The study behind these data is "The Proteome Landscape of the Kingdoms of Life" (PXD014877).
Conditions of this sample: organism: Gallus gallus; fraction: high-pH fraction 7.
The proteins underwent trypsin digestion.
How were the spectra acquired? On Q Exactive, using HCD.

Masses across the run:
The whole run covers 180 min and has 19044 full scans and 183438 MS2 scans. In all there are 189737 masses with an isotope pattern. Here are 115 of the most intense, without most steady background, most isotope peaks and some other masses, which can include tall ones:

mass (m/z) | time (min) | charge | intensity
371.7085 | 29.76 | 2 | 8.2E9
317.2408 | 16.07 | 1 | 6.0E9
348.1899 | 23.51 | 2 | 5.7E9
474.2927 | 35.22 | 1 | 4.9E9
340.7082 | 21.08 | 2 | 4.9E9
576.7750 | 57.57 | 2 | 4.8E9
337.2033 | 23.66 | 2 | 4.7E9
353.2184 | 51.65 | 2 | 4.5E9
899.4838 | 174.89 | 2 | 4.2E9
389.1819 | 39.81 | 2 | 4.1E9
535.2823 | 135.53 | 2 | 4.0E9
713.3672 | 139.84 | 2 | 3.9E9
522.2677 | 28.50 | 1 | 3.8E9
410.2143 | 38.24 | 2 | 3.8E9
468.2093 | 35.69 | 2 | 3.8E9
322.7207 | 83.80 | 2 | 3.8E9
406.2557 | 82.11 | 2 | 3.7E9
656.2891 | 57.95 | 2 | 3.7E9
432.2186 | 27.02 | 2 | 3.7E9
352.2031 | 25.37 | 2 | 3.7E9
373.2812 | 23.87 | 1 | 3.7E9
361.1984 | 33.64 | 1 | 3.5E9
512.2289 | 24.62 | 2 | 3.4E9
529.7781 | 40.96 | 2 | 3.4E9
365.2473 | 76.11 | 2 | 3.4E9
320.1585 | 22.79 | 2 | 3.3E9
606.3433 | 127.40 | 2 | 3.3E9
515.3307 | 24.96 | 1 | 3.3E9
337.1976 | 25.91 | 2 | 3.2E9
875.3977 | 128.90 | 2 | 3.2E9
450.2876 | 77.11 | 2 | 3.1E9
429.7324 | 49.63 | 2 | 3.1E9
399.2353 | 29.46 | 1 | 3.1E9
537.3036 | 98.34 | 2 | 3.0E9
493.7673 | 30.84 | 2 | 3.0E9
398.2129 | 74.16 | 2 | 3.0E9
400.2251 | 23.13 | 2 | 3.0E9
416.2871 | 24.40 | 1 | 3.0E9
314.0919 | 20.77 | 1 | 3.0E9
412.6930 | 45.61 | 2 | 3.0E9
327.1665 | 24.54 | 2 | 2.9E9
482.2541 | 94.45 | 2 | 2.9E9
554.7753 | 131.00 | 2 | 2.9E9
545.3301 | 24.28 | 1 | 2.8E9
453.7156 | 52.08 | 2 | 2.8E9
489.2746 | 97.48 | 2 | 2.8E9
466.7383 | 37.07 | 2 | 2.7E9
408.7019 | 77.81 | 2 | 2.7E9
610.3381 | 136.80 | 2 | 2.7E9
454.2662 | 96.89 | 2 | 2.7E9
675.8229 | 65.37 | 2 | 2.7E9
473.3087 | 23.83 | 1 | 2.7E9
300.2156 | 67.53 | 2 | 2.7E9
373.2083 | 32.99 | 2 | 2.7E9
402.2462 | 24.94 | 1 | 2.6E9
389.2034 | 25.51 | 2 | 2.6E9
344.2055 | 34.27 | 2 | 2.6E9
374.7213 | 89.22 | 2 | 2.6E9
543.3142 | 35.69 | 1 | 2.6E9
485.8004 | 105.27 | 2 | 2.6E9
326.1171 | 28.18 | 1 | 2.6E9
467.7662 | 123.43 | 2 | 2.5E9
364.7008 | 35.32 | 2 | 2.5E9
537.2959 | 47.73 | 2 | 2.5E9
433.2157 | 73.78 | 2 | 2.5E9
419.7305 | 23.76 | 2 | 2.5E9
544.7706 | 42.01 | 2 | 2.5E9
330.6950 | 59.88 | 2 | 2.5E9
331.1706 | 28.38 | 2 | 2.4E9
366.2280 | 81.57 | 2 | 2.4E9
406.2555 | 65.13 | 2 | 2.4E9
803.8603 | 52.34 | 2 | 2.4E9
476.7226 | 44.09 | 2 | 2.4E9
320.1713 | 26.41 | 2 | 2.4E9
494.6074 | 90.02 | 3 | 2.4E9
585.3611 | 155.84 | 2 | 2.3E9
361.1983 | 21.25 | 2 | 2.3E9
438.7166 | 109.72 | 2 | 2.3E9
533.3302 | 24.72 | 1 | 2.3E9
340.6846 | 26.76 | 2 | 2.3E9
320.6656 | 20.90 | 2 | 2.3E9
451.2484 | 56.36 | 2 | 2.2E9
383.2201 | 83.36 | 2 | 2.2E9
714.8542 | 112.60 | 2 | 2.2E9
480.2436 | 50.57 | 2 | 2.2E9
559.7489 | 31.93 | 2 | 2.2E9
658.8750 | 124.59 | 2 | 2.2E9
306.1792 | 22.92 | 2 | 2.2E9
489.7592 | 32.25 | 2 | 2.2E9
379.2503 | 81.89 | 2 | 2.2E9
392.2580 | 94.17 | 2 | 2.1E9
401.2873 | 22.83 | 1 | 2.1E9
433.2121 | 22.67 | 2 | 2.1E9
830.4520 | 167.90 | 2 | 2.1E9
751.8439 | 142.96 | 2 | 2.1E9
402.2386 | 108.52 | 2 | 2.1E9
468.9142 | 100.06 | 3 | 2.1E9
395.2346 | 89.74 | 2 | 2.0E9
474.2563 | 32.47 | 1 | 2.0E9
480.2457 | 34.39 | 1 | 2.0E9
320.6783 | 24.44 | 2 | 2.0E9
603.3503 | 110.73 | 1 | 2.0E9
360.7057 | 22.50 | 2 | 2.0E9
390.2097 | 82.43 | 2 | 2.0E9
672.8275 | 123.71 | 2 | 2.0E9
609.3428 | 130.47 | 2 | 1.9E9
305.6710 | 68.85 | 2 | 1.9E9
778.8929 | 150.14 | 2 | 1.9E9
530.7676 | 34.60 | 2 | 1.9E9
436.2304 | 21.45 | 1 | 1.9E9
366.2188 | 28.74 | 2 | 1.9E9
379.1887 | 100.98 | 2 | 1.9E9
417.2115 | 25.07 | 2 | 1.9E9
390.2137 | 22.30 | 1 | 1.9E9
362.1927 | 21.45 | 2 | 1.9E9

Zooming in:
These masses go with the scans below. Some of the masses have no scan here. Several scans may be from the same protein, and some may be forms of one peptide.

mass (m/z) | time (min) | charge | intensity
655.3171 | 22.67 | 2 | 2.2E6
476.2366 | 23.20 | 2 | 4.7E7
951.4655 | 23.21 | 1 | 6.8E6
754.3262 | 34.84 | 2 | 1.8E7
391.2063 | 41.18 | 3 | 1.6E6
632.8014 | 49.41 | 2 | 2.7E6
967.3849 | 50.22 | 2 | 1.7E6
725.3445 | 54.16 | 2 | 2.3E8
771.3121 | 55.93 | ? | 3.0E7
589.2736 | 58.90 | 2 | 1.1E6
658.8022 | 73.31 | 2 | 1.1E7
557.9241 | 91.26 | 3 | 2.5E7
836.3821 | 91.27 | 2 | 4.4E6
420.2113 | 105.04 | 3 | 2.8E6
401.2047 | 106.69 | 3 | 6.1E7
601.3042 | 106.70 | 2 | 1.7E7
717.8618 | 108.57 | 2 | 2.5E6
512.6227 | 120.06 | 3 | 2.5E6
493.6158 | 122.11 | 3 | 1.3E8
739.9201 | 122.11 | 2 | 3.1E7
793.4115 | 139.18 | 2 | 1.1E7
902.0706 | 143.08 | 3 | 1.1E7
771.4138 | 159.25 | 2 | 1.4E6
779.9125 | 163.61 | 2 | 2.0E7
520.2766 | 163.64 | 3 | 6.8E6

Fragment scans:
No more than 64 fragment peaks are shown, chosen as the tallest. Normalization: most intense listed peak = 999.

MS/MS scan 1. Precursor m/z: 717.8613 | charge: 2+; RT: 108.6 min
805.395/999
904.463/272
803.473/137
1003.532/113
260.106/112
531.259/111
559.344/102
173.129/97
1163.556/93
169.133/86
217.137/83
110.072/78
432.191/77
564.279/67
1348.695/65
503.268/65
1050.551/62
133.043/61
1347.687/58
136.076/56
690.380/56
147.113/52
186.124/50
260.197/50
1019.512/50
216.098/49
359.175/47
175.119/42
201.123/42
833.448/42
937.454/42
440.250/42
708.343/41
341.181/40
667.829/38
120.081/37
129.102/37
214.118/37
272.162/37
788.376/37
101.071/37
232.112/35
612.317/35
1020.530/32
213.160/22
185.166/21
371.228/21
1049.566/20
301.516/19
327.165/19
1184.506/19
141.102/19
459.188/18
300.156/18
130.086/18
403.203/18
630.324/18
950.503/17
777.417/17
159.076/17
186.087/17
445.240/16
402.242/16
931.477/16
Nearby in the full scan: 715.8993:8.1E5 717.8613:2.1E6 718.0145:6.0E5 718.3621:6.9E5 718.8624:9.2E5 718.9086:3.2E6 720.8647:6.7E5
Matches:
1. TGIC(cam)VVPGSGFGQR	firm, 99%
Peak annotations: 101.07 Imm-Q, 120.08 Imm-F, 133.04 Imm-C(cam), 159.08 b(2), 175.12 y(1), 186.09 int GQ, 232.11 int C(cam)V-CO, 260.11 int C(cam)V, 272.16 b(3), 341.18 int VPGS, 359.18 int C(cam)VV, 403.20 y(8)^2, 432.19 b(4), 503.27 a(5), 531.26 b(5), 612.32 b(6)-H2O, 630.32 b(6), 708.34 y(7), 805.40 y(8), 904.46 y(9), 1003.53 y(10), 1163.56 y(11)

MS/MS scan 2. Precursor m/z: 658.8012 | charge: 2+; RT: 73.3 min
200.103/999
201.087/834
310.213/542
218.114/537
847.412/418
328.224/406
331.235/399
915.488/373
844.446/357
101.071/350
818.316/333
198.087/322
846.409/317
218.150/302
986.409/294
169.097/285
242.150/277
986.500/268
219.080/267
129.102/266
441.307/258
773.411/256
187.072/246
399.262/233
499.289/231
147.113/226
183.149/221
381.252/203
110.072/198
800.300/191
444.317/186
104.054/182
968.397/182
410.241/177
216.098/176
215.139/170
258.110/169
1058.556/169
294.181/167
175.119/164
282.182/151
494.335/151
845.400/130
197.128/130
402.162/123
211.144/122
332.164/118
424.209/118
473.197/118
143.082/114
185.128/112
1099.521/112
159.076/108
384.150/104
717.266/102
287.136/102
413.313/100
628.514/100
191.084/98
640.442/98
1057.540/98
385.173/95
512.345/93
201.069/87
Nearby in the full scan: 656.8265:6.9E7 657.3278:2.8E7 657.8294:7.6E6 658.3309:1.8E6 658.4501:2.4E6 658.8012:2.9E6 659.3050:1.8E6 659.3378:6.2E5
Matches:
1. GSAADAEDTPAIQA	firm, 99%
Peak annotations: 101.07 Imm-Q, 198.09 b(3)-H2O, 200.10 y(2)-H2O, 201.09 y(2)-NH3, 216.10 b(3), 218.11 y(2), 258.11 int AAD, 282.18 int PAI, 287.14 b(4), 384.15 b(5)-H2O, 385.17 int DTPA, 402.16 b(5), 410.24 int PAIQ, 473.20 b(6), 499.29 y(5), 717.27 b(8), 800.30 b(9)-H2O, 818.32 b(9), 968.40 b(11)-H2O, 986.41 b(11)

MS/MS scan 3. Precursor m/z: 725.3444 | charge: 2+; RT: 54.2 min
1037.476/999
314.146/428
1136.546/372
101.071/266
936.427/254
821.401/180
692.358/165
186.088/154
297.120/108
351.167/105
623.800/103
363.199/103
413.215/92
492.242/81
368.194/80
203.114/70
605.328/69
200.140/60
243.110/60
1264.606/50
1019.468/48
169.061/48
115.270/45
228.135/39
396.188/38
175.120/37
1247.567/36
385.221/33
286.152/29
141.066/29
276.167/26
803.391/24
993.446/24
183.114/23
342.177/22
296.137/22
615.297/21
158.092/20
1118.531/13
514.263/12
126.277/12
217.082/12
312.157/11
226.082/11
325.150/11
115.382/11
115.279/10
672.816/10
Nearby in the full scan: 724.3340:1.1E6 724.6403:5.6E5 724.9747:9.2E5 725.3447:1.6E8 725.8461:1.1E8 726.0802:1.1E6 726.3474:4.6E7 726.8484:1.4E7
Matches:
1. ANQVTDESLESTR	firm, 99%
Peak annotations: 101.07 Imm-Q, 158.09 a(2), 169.06 b(2)-NH3, 175.12 y(1), 186.09 b(2), 200.14 int QV-CO, 217.08 int TD, 228.14 int QV, 243.11 int NQ, 276.17 y(2), 286.15 a(3), 296.14 b(3)-H2O, 297.12 b(3)-NH3, 314.15 b(3), 342.18 int NQV, 363.20 y(3), 385.22 a(4), 396.19 b(4)-NH3, 413.22 b(4), 492.24 y(4), 514.26 b(5), 605.33 y(5), 623.80 y(11)-H2O^2, 692.36 y(6), 803.39 y(7)-H2O, 821.40 y(7), 936.43 y(8), 1019.47 y(9)-H2O, 1037.48 y(9), 1118.53 y(10)-H2O, 1136.55 y(10), 1247.57 y(11)-NH3, 1264.61 y(11)

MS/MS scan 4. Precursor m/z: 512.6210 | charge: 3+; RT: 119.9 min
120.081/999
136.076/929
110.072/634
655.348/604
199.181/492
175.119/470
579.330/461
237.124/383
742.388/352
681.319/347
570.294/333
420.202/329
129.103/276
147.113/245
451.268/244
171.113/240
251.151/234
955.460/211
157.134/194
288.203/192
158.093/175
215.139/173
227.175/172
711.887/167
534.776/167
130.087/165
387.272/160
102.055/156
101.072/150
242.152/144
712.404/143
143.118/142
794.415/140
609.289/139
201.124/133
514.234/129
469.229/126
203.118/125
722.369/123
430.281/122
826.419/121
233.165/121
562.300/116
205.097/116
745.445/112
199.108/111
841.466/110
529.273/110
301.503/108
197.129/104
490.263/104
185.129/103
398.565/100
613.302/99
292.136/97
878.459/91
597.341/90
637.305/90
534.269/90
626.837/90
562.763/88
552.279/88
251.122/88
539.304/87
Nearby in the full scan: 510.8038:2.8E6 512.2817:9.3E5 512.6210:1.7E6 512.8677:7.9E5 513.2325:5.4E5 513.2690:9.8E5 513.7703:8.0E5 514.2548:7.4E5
Matches:
1. ILGLAIESH(cam)DVGVR	fair, 65%
2. ILGLAIESHD(cam)VGVR	speculative, 5%
3. other	speculative, 30%
The fragments leave the site open.
Peak annotations (first sequence): 102.06 Imm-E, 110.07 Imm-H, 158.09 y(1)-NH3, 175.12 y(1), 199.18 a(2), 227.18 b(2), 242.15 int GLA, 430.28 y(4), 469.23 y(8)-H2O^2, 534.78 y(9)^2, 570.29 y(10)^2, 626.84 y(11)^2, 655.35 y(12)^2, 711.89 y(13)^2, 826.42 y(7), 955.46 y(8)

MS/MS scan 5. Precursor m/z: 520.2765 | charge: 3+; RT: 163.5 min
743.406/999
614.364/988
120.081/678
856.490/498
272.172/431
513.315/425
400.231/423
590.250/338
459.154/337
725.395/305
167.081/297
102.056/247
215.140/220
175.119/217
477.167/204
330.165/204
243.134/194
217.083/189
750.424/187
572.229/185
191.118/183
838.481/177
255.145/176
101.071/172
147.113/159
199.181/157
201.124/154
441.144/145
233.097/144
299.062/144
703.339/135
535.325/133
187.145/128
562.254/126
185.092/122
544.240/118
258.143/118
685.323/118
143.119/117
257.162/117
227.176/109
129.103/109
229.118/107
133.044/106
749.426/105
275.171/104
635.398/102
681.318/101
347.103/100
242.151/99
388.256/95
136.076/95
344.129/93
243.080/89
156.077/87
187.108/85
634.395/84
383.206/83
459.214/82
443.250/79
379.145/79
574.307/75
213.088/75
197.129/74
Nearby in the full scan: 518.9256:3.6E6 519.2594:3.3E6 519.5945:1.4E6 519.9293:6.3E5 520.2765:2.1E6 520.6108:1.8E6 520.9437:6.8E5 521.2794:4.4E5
Matches:
1. EMTDIIIETIQPR	firm, 99%
Peak annotations: 101.07 Imm-Q, 102.06 a(1), 175.12 y(1), 187.15 int TI-CO, 197.13 int TI-H2O, 199.18 int II-CO, 201.12 int DI-CO, 215.14 int TI, 217.08 int TD, 227.18 int II, 229.12 int DI, 233.10 a(2), 242.15 int IQ, 243.08 b(2)-H2O, 243.13 int IE, 255.15 y(2)-NH3, 257.16 y(4)^2, 272.17 y(2), 330.17 int TDI, 344.13 b(3)-H2O, 383.21 y(3)-NH3, 400.23 y(3), 443.25 int TDII, 459.15 b(4)-H2O, 477.17 b(4), 513.32 y(4), 562.25 a(5), 590.25 b(5), 614.36 y(5), 685.32 b(6)-H2O, 703.34 b(6), 725.40 y(6)-H2O, 743.41 y(6), 838.48 y(7)-H2O, 856.49 y(7)
Likely co-fragmented peptide: AFC(cam)ADQLDVFLQK (3+), giving 147.11 y(1), 275.17 y(2), 379.15 b(3), 388.26 y(3), 535.33 y(4), 634.40 y(5)

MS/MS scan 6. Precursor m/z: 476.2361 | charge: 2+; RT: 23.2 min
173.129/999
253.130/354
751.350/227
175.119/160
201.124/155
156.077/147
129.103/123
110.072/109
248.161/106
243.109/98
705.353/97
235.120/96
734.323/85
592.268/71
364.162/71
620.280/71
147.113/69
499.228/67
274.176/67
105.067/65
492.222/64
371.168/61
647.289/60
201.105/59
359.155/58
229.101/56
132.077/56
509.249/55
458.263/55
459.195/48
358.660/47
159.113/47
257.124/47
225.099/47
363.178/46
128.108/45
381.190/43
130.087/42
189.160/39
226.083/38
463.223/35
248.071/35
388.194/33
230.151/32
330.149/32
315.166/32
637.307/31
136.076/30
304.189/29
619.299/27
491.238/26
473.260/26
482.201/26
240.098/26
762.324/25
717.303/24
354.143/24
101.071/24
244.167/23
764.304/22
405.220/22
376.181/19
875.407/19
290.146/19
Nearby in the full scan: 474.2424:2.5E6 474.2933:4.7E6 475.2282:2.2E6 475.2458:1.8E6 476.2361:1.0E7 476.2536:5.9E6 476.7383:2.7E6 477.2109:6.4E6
Matches:
1. SINQQQPH	firm, 99%
Peak annotations: 101.07 Imm-Q, 110.07 Imm-H, 156.08 y(1), 173.13 a(2), 201.12 b(2), 235.12 y(2)-H2O, 243.11 int NQ, 253.13 y(2), 257.12 int QQ, 315.17 b(3), 363.18 y(3)-H2O, 364.16 y(3)-NH3, 371.17 int NQQ, 376.18 y(6)^2, 381.19 y(3), 491.24 y(4)-H2O, 492.22 y(4)-NH3, 499.23 int NQQQ, 509.25 y(4), 620.28 y(5)-NH3, 637.31 y(5), 734.32 y(6)-NH3, 751.35 y(6)

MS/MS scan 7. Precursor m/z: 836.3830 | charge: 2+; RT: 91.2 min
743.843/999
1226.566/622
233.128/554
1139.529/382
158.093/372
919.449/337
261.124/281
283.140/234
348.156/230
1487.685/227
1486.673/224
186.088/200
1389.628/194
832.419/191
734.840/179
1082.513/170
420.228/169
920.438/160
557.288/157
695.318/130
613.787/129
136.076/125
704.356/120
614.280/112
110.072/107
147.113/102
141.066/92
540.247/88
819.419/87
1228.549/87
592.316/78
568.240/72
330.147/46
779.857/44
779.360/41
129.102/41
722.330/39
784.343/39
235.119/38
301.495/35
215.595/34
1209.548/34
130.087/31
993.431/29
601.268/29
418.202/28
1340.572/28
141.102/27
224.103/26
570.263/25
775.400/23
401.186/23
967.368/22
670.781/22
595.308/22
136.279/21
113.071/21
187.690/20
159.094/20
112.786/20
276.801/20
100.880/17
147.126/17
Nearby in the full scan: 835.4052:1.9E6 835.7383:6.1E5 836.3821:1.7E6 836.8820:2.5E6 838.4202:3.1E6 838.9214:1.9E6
Matches:
1. NAPYSGYSGAFHC(cam)LK	firm, 99%
Peak annotations: 110.07 Imm-H, 129.10 y(1)-H2O, 130.09 y(1)-NH3, 136.08 Imm-Y, 147.11 y(1), 158.09 a(2), 186.09 b(2), 233.13 int PY-CO, 261.12 int PY, 283.14 b(3), 330.15 int PYS-H2O, 348.16 int PYS, 420.23 y(3), 557.29 y(4), 568.24 int PYSGY, 570.26 y(10)^2, 613.79 y(11)^2, 695.32 y(12)^2, 704.36 y(5), 734.84 y(13)-H2O^2, 743.84 y(13)^2, 775.40 y(6), 779.36 y(14)^2, 779.86 y(14)^2+i, 832.42 y(7), 919.45 y(8), 1082.51 y(9), 1139.53 y(10), 1209.55 y(11)-NH3, 1226.57 y(11), 1389.63 y(12), 1486.67 y(13), 1487.69 y(13)+i

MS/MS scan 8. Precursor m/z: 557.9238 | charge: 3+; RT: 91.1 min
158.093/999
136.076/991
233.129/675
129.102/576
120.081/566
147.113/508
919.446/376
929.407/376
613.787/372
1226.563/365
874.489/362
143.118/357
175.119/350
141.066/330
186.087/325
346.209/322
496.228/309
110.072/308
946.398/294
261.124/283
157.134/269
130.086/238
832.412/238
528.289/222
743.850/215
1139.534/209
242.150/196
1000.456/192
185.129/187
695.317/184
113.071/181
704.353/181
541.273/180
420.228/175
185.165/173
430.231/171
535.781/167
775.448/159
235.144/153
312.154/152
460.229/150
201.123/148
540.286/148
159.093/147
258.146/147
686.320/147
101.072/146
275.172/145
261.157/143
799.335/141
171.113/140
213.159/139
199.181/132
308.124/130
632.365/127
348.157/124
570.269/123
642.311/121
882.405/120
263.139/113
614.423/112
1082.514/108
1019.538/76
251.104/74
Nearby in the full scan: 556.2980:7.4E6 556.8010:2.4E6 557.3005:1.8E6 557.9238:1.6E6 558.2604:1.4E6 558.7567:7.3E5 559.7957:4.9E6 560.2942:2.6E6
The same neutral mass as scan 7, in a different charge state and at about the same time. Recurring here: scan 7's y(8), y(9), y(10), y(10)^2, y(11), y(11)^2, y(12)^2 and y(13)^2.
Matches:
1. NAPYSGYSGAFHC(cam)LK	firm, 99%
Peak annotations: 110.07 Imm-H, 120.08 Imm-F, 129.10 y(1)-H2O, 130.09 y(1)-NH3, 136.08 Imm-Y, 147.11 y(1), 158.09 a(2), 186.09 b(2), 233.13 int PY-CO, 251.10 int YS, 261.12 int PY, 308.12 int YSG, 348.16 int PYS, 420.23 y(3), 460.23 y(8)^2, 496.23 y(13)^3, 570.27 y(10)^2, 613.79 y(11)^2, 695.32 y(12)^2, 704.35 y(5), 743.85 y(13)^2, 832.41 y(7), 919.45 y(8), 1082.51 y(9), 1139.53 y(10), 1226.56 y(11)

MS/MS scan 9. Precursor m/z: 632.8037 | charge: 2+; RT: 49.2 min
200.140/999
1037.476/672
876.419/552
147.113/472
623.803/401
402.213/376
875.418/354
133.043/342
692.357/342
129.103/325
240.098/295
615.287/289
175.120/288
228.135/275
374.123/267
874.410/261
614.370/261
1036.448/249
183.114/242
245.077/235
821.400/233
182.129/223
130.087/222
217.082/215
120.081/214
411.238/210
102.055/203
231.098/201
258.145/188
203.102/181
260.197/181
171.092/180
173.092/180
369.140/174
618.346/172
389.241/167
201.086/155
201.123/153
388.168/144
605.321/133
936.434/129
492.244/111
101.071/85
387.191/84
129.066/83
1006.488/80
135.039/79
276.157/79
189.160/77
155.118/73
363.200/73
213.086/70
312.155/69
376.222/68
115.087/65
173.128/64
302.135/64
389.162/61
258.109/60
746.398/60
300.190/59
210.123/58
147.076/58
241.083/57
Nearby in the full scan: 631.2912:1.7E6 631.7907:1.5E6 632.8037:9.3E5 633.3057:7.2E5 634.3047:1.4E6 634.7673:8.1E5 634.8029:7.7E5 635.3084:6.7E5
Compared with scan 3, this peptide measures about 185.08 Da lighter. Shared peaks include that scan's y(1), y(3), y(4), y(5), y(6), y(7), y(8) and y(9). Moved by the same mass: that scan's b(4) to 228.14 (b(2) here).
Matches:
1. QVTDESLESTR	firm, 99%
Peak annotations: 101.07 a(1), 102.06 Imm-E, 175.12 y(1), 200.14 a(2), 210.12 b(2)-H2O, 228.14 b(2), 312.16 b(3)-NH3, 363.20 y(3), 492.24 y(4), 605.32 y(5), 623.80 p-H2O^2, 692.36 y(6), 821.40 y(7), 936.43 y(8), 1037.48 y(9)

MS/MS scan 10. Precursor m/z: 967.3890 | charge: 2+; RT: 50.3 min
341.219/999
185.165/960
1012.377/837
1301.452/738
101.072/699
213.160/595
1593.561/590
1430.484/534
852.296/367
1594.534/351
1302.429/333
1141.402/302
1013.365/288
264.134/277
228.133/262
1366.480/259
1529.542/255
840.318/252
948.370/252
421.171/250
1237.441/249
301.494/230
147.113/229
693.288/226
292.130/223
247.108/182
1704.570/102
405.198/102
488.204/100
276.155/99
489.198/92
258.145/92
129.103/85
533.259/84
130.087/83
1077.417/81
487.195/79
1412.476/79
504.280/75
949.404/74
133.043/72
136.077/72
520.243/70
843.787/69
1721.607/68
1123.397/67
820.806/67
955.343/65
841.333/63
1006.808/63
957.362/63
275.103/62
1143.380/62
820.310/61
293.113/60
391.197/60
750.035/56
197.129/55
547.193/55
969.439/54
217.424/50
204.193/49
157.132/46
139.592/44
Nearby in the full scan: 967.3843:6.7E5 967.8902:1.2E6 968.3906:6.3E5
Matches:
1. IVQYEC(cam)EGDM(ox)C(cam)QEEK	firm, 99%
Peak annotations: 101.07 Imm-Q, 129.10 y(1)-H2O, 130.09 y(1)-NH3, 133.04 Imm-C(cam), 136.08 Imm-Y, 147.11 y(1), 185.17 a(2), 213.16 b(2), 228.13 int VQ, 258.15 y(2)-H2O, 264.13 int QY-CO, 275.10 int YE-H2O, 276.16 y(2), 292.13 int QY, 293.11 int YE, 341.22 b(3), 391.20 int VQY, 405.20 y(3), 421.17 int QYE, 504.28 b(4), 520.24 int VQYE, 533.26 y(4), 693.29 y(5), 840.32 y(6), 852.30 y(13)-H2O^2, 948.37 y(8)-CH4SO, 955.34 y(7), 1012.38 y(8), 1077.42 b(9)-NH3, 1123.40 y(9)-H2O, 1141.40 y(9), 1237.44 y(10)-CH4SO, 1301.45 y(10), 1412.48 y(11)-H2O, 1430.48 y(11), 1529.54 b(12), 1593.56 y(12), 1704.57 y(13)-NH3, 1721.61 y(13)

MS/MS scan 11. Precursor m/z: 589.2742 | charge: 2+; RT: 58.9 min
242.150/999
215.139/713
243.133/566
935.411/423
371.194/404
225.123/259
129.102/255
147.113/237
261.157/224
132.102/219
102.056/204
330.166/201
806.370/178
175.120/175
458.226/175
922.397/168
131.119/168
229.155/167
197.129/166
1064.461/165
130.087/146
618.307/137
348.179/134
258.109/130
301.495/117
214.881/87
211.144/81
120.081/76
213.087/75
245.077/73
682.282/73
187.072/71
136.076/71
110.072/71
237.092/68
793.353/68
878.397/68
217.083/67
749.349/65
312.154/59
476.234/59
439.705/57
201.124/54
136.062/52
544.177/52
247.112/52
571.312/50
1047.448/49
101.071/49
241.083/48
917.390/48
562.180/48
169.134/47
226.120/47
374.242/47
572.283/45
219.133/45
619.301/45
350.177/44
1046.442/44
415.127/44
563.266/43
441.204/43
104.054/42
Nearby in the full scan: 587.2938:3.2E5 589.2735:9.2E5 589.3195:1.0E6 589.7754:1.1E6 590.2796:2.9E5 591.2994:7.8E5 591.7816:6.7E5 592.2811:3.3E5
Matches:
1. IEEGMDQ(deam)INK	good, 90%
2. IEEGMDQIN(deam)K	speculative, 5%
The fragments leave the site open.
Peak annotations (first sequence): 102.06 Imm-E, 104.05 Imm-M, 129.10 y(1)-H2O, 130.09 y(1)-NH3, 147.11 y(1), 215.14 a(2), 225.12 b(2)-H2O, 243.13 b(2), 261.16 y(2), 374.24 y(3), 618.31 y(5), 749.35 y(6), 806.37 y(7), 917.39 b(8), 935.41 y(8), 1046.44 y(9)-H2O, 1047.45 y(9)-NH3, 1064.46 y(9)

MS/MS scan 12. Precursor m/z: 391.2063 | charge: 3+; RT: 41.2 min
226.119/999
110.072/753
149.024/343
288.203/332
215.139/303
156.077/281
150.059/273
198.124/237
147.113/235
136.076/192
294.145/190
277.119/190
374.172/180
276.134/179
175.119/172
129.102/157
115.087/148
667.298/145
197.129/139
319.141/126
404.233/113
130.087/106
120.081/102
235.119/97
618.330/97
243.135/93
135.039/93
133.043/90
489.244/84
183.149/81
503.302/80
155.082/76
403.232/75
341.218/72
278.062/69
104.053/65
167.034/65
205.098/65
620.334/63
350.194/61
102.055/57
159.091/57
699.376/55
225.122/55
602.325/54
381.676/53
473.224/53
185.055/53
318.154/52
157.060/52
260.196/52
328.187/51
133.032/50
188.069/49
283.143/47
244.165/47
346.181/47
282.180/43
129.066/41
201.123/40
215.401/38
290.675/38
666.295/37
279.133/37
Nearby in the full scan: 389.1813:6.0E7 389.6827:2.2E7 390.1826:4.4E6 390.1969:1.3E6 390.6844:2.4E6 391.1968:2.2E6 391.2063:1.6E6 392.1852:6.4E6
Matches:
1. HPTHPLAVYH	fair, 80%
2. other	speculative, 20%
Peak annotations: 110.07 Imm-H, 136.08 Imm-Y, 156.08 y(1), 235.12 b(2), 282.18 int PLA, 318.15 b(3)-H2O, 319.14 y(2), 350.19 y(6)^2, 473.22 b(4), 489.24 y(4), 602.33 y(5), 699.38 y(6)

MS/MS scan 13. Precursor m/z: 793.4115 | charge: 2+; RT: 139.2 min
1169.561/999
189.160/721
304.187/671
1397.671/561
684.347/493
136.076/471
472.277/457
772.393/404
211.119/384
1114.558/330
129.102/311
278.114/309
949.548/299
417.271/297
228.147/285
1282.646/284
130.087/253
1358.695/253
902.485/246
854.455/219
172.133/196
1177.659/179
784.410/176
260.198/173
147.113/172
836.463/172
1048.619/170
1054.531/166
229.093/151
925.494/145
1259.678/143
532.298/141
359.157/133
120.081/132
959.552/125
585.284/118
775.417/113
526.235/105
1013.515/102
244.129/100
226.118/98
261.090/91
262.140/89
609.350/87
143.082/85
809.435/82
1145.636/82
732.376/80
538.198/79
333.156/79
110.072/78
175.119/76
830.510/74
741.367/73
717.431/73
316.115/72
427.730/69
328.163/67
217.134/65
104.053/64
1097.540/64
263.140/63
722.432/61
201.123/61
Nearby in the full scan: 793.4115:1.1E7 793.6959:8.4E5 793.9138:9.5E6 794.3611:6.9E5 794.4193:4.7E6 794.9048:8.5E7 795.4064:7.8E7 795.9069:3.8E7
Matches:
1. GGYMEVLNLHPDIK	good, 90%
Peak annotations: 104.05 Imm-M, 110.07 Imm-H, 129.10 y(1)-H2O, 130.09 y(1)-NH3, 136.08 Imm-Y, 147.11 y(1), 260.20 y(2), 278.11 b(3), 472.28 y(4), 538.20 b(5), 836.46 y(7), 949.55 y(8), 1048.62 y(9), 1177.66 y(10)
Likely co-fragmented peptide: NNVNWELSTAIVAR (2+), giving 175.12 y(1), 229.09 b(2), 328.16 b(3), 717.43 y(7), 830.51 y(8), 959.55 y(9), 1145.64 y(10), 1259.68 y(11)

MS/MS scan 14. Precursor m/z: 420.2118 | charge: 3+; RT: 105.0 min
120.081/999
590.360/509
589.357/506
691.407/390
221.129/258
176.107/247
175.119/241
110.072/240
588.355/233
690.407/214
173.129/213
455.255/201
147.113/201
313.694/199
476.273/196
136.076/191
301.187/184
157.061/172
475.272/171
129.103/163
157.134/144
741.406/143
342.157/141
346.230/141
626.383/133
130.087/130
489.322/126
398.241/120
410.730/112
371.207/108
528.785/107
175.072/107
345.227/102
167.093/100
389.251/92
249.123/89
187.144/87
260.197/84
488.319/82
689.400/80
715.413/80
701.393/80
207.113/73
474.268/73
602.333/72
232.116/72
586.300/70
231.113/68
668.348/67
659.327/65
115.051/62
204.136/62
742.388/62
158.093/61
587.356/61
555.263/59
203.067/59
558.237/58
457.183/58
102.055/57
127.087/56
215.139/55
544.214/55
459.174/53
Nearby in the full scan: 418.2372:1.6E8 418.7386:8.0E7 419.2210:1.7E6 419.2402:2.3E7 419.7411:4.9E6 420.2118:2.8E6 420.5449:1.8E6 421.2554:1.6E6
Matches:
1. SDFH(cam)LFGPPGK	fair, 75%
2. other	speculative, 25%
Peak annotations: 110.07 Imm-H, 120.08 Imm-F, 129.10 y(1)-H2O, 130.09 y(1)-NH3, 147.11 y(1), 175.07 a(2), 203.07 b(2), 204.14 y(2), 301.19 y(3), 398.24 y(4), 457.18 int DFH(cam), 528.79 y(9)^2, 544.21 b(4), 586.30 y(10)^2, 602.33 y(6), 715.41 y(7)

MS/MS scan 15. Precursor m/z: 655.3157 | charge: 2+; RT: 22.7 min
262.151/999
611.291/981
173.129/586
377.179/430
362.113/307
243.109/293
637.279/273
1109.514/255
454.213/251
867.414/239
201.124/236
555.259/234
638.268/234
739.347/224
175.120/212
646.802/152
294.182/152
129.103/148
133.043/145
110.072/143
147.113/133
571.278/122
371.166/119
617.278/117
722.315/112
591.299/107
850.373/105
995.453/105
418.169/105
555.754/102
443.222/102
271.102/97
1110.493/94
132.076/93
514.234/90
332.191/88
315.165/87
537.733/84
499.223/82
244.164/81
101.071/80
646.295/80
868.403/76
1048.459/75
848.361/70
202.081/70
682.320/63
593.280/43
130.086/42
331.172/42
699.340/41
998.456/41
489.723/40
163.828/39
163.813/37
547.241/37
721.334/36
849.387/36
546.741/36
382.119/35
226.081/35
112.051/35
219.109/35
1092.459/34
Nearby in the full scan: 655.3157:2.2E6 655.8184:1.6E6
Against scan 6, this peptide measures about 358.16 Da heavier. Recurring here: scan 6's b(2) and b(3). Moved by the same mass: that scan's y(1) to 514.23 (y(4) here), y(2) to 611.29 (y(5) here), y(3) to 739.35 (y(6) here), y(4) to 867.41 (y(7) here), y(5) to 995.45 (y(8) here).
Matches:
1. SINQQQPHN(deam)SR	firm, 99%
Peak annotations: 101.07 Imm-Q, 110.07 Imm-H, 173.13 a(2), 175.12 y(1), 201.12 b(2), 243.11 int NQ, 262.15 y(2), 315.17 b(3), 371.17 int NQQ, 377.18 y(3), 443.22 b(4), 489.72 y(8)-NH3^2, 499.22 int NQQQ, 514.23 y(4), 546.74 y(9)-NH3^2, 547.24 y(9)-NH3^2+i, 555.26 y(9)^2, 571.28 b(5), 593.28 y(5)-H2O, 611.29 y(5), 646.80 p-NH3^2, 682.32 b(6)-NH3, 699.34 b(6), 721.33 y(6)-H2O, 722.32 y(6)-NH3, 739.35 y(6), 849.39 y(7)-H2O, 850.37 y(7)-NH3, 867.41 y(7), 995.45 y(8), 1109.51 y(9)

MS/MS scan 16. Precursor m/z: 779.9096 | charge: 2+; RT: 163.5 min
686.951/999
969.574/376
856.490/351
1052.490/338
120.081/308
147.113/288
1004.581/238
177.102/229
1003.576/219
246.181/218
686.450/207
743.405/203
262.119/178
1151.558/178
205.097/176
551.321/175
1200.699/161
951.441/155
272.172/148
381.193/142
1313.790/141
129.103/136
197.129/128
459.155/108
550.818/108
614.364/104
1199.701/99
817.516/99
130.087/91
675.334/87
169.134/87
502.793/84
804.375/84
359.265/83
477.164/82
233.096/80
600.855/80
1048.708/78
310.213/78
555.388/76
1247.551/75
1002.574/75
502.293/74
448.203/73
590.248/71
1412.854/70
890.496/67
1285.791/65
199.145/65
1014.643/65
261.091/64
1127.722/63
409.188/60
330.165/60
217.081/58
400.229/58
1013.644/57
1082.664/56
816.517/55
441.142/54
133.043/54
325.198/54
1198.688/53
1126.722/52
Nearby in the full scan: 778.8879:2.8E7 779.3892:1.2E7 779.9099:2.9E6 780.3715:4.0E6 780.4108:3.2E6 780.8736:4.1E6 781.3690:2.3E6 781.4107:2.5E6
The same neutral mass as scan 5, at another charge and at about the same time. The peaks in common include that scan's b(4), b(5), y(2), y(3), y(5), y(6) and y(7).
Matches:
1. EMTDIIIETIQPR	firm, 99%
Peak annotations: 233.10 a(2), 261.09 b(2), 272.17 y(2), 400.23 y(3), 459.16 b(4)-H2O, 477.16 b(4), 590.25 b(5), 614.36 y(5), 743.41 y(6), 856.49 y(7), 969.57 y(8), 1082.66 y(9)

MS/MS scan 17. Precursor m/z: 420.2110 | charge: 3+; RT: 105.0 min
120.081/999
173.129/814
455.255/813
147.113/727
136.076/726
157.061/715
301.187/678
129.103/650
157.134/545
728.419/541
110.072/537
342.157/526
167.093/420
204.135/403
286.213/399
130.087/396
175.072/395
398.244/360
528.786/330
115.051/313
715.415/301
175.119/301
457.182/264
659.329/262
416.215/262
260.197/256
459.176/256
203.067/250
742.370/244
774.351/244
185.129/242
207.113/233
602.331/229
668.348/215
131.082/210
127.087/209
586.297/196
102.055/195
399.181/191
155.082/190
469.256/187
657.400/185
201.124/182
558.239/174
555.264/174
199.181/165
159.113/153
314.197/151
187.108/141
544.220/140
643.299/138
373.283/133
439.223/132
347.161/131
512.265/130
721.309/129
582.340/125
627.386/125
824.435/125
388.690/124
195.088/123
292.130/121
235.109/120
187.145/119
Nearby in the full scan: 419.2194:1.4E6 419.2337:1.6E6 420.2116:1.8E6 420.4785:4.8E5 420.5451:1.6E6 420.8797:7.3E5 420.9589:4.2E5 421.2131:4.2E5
Matches:
1. SDFH(cam)LFGPPGK	fair, 70%
2. other	speculative, 30%
Peak annotations: 110.07 Imm-H, 120.08 Imm-F, 129.10 y(1)-H2O, 130.09 y(1)-NH3, 147.11 y(1), 175.07 a(2), 187.11 y(2)-NH3, 203.07 b(2), 204.14 y(2), 301.19 y(3), 398.24 y(4), 457.18 int DFH(cam), 512.27 int H(cam)LFG, 528.79 y(9)^2, 544.22 b(4), 586.30 y(10)^2, 602.33 y(6), 715.42 y(7)

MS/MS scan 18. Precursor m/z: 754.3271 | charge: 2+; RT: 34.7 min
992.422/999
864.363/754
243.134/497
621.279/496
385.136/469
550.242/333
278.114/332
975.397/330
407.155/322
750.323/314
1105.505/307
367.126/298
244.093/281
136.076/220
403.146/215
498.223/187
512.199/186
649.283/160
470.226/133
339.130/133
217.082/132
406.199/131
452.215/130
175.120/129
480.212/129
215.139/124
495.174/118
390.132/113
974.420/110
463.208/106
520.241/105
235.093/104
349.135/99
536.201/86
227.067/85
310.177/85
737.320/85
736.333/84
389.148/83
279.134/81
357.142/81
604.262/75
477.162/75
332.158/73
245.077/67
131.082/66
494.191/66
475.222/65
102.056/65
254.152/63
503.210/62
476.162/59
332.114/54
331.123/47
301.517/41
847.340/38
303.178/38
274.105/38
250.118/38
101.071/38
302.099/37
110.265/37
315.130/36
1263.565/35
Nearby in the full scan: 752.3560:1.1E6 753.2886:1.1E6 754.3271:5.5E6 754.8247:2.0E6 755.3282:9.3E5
Matches:
1. EDGTIQNEASC(cam)QR	firm, 99%
Peak annotations: 101.07 Imm-Q, 102.06 a(1), 175.12 y(1), 215.14 int TI, 217.08 a(2), 227.07 b(2)-H2O, 244.09 int NE, 245.08 b(2), 274.11 a(3), 302.10 b(3), 303.18 y(2), 315.13 int NEA, 385.14 b(4)-H2O, 403.15 b(4), 463.21 y(3), 498.22 b(5)-H2O, 550.24 y(4), 621.28 y(5), 750.32 y(6), 847.34 y(7)-NH3, 864.36 y(7), 974.42 y(8)-H2O, 975.40 y(8)-NH3, 992.42 y(8), 1105.51 y(9), 1263.57 y(11)

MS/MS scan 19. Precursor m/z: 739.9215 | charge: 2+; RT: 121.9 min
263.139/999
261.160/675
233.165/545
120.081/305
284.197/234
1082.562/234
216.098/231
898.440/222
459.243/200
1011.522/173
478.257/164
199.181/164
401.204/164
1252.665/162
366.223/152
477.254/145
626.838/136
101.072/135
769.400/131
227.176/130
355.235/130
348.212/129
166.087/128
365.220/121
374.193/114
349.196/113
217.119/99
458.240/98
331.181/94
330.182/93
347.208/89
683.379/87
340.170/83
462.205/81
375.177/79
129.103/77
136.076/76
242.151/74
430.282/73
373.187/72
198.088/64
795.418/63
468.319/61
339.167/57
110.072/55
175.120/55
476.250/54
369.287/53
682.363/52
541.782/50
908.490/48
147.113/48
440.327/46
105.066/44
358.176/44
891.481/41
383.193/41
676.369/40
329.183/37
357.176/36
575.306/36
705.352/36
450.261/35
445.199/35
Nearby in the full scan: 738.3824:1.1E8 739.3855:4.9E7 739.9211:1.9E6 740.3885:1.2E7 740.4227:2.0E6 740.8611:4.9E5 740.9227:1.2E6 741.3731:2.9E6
Matches:
1. ILGLAIESHDVGVR	firm, 99%
Peak annotations: 110.07 Imm-H, 175.12 y(1), 199.18 a(2), 227.18 b(2), 242.15 int GLA, 284.20 b(3), 355.24 int LGLA, 401.20 int AIES, 430.28 y(4), 440.33 a(5), 468.32 b(5), 541.78 y(10)^2, 626.84 y(12)^2, 682.36 y(6), 683.38 y(13)^2, 769.40 y(7), 898.44 y(8), 1011.52 y(9), 1082.56 y(10), 1252.67 y(12)

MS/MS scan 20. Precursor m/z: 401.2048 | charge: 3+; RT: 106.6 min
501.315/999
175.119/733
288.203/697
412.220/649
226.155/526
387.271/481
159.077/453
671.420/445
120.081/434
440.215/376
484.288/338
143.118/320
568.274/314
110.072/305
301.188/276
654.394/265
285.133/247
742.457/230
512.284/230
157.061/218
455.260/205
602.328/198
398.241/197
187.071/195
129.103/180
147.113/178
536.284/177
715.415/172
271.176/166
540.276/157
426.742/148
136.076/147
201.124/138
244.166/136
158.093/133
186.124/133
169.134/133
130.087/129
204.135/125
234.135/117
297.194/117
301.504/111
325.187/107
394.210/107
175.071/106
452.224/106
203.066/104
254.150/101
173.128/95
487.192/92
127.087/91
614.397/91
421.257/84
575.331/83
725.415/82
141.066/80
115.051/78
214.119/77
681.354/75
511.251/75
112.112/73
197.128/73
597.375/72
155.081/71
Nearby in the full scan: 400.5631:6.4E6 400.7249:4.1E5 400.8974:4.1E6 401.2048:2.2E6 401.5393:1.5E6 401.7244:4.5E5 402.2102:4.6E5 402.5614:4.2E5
Matches:
1. SDFHLFGPPGK	firm, 99%
Peak annotations: 110.07 Imm-H, 120.08 Imm-F, 129.10 y(1)-H2O, 130.09 y(1)-NH3, 147.11 y(1), 175.07 a(2), 186.12 y(2)-H2O, 203.07 b(2), 204.14 y(2), 301.19 y(3), 398.24 y(4), 426.74 y(8)^2, 455.26 y(5), 487.19 b(4), 602.33 y(6), 715.42 y(7)

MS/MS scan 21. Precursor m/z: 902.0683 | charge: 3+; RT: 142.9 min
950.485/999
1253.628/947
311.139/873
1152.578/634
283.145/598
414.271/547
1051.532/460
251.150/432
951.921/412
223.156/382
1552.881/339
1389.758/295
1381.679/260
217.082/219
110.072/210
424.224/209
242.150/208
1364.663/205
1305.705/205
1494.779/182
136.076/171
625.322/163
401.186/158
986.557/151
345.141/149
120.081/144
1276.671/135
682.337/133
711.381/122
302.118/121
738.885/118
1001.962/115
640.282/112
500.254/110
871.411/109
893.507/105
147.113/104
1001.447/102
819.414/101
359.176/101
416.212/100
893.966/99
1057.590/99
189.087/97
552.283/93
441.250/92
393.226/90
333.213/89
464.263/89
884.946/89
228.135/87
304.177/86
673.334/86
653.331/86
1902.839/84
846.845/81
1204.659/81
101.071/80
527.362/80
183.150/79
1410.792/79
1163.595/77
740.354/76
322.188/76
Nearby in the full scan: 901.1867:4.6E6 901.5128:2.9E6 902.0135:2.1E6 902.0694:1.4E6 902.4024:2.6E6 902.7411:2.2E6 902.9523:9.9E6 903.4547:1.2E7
Matches:
1. SEAGVQMVPISWC(cam)EMQC(cam)PQTHTK	good, 90%
Peak annotations: 101.07 Imm-Q, 110.07 Imm-H, 147.11 y(1), 189.09 a(2), 217.08 b(2), 345.14 b(4), 711.38 y(6), 846.85 y(13)^2, 871.41 y(7), 951.92 y(15)^2, 1001.45 y(16)^2, 1902.84 y(15)
Likely co-fragmented peptide: YFLQTTTPLDYESVK (2+), giving 311.14 b(2), 333.21 y(3), 424.22 b(3), 552.28 b(4), 625.32 y(5), 653.33 b(5), 950.49 y(8), 1051.53 y(9), 1152.58 y(10), 1253.63 y(11), 1381.68 y(12), 1494.78 y(13)

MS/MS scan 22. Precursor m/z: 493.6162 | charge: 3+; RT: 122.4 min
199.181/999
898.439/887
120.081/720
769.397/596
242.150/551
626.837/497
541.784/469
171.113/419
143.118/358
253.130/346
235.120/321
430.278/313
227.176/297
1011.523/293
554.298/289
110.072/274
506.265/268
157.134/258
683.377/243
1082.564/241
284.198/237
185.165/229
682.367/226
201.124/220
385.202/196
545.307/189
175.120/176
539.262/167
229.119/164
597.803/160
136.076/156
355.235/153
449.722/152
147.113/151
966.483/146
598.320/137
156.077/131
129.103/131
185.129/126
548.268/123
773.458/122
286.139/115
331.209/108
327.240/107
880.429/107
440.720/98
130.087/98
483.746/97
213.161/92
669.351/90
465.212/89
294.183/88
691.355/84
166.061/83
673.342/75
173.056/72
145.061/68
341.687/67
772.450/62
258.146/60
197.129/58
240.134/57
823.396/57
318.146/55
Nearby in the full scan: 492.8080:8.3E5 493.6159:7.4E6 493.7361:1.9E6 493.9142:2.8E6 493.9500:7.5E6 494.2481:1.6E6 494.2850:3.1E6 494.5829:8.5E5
Same neutral mass as scan 19, at another charge and at about the same time. The peaks in common include that scan's y(6), y(7), y(8), y(9), y(10), y(10)^2, y(12)^2 and y(13)^2.
Matches:
1. ILGLAIESHDVGVR	firm, 99%
Peak annotations: 110.07 Imm-H, 143.12 int LG-CO, 157.13 int LA-CO, 171.11 int LG, 175.12 y(1), 185.13 int LA, 199.18 a(2), 227.18 b(2), 242.15 int GLA, 284.20 b(3), 331.21 y(3), 341.69 y(6)^2, 355.24 int LGLA, 385.20 y(7)^2, 430.28 y(4), 440.72 y(8)-H2O^2, 449.72 y(8)^2, 506.27 y(9)^2, 541.78 y(10)^2, 545.31 y(5), 598.32 y(11)^2, 626.84 y(12)^2, 682.37 y(6), 683.38 y(13)^2, 769.40 y(7), 880.43 y(8)-H2O, 898.44 y(8), 1011.52 y(9), 1082.56 y(10)

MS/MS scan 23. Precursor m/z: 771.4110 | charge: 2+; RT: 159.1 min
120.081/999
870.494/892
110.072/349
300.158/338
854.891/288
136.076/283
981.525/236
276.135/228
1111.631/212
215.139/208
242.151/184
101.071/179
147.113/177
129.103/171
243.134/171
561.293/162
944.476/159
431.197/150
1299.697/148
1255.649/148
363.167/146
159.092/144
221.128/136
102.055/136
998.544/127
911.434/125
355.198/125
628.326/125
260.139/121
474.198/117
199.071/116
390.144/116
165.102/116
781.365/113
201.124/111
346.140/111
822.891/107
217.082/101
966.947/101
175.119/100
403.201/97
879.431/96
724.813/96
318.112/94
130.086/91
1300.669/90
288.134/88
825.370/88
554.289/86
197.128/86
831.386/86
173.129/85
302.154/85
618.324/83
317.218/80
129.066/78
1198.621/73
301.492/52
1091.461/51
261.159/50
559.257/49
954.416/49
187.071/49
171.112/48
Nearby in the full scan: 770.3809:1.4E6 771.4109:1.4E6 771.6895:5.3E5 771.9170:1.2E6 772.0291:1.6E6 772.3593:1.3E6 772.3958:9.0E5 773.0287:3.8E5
Matches:
1. LEGMLQPLVEDGLK	good, 90%
Peak annotations: 101.07 Imm-Q, 102.06 Imm-E, 129.10 y(1)-H2O, 130.09 y(1)-NH3, 147.11 y(1), 215.14 a(2), 243.13 b(2), 300.16 b(3), 302.15 int GML, 317.22 y(3), 318.11 int EGM, 403.20 a(4), 431.20 b(4), 561.29 y(5), 870.49 y(8), 998.54 y(9), 1111.63 y(10), 1299.70 y(12)

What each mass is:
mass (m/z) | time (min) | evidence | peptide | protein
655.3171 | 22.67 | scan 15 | SINQQQPHN(deam)SR | SNAP23
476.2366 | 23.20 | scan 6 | SINQQQPH | SNAP23
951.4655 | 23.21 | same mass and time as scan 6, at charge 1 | SINQQQPH | SNAP23
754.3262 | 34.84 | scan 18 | EDGTIQNEASC(cam)QR | HDHD3
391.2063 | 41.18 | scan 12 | HPTHPLAVYH (uncertain) | HDHD3, if the peptide is right
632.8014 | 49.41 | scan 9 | QVTDESLESTR | SNAP23
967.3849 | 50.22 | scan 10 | IVQYEC(cam)EGDM(ox)C(cam)QEEK | BRAP
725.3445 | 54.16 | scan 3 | ANQVTDESLESTR | SNAP23
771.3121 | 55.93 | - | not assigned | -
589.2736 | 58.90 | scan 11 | IEEGMDQ(deam)INK (site uncertain) | SNAP23 (or a close relative)
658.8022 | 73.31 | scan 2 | GSAADAEDTPAIQA | HDHD3
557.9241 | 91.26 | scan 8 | NAPYSGYSGAFHC(cam)LK | Ovotransferrin (P02789)
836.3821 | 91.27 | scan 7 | NAPYSGYSGAFHC(cam)LK | Ovotransferrin (P02789)
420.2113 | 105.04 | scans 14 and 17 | SDFH(cam)LFGPPGK (uncertain) | Ovotransferrin (P02789), if the peptide is right
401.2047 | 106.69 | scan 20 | SDFHLFGPPGK | Ovotransferrin (P02789)
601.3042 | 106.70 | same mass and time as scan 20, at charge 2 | SDFHLFGPPGK | Ovotransferrin (P02789)
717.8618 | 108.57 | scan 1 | TGIC(cam)VVPGSGFGQR | GPT2 (or a close relative)
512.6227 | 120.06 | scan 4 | ILGLAIESH(cam)DVGVR (uncertain) | SNAP23, if the peptide is right
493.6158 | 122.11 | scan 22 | ILGLAIESHDVGVR | SNAP23
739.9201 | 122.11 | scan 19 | ILGLAIESHDVGVR | SNAP23
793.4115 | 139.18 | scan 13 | GGYMEVLNLHPDIK | GPT2
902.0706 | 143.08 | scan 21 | SEAGVQMVPISWC(cam)EMQC(cam)PQTHTK | EXOSC1
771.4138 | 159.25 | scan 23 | LEGMLQPLVEDGLK | HDHD3
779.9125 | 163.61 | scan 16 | EMTDIIIETIQPR | BRAP
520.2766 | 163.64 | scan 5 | EMTDIIIETIQPR | BRAP

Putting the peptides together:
- Scans 1 and 13: 2 peptides of alanine transaminase (GPT2, A0A1D5PND8). These scans cover residues 372-385 and 495-508 of its 544 residues. 1 of the peptides could also come from a close relative.
- Scans 2, 18 and 23: 3 peptides of Delta-aminolevulinic acid dehydratase (HDHD3, A0A8V1AB74). These scans cover residues 61-74, 91-104 and 137-149 of its 558 residues. Scan 12 may belong here too.
- Scans 3, 6, 9, 11, 15, 19 and 22: 6 peptides of Synaptosomal-associated protein (SNAP23, A0A8V0Z410). These scans cover residues 13-25, 27-40, 55-64 and 121-131 of its 230 residues. 1 of the peptides could also come from a close relative. Scan 4 may belong here too.
- Scans 5, 10 and 16: 2 peptides of BRCA1-associated protein (BRAP, A0A8V0ZZ54). These scans cover residues 85-97 and 403-417 of its 608 residues.
- Scans 7, 8 and 20: 2 peptides of Ovotransferrin (P02789). These scans cover residues 204-218 and 299-309 of its 705 residues. Scans 14 and 17 may belong here too.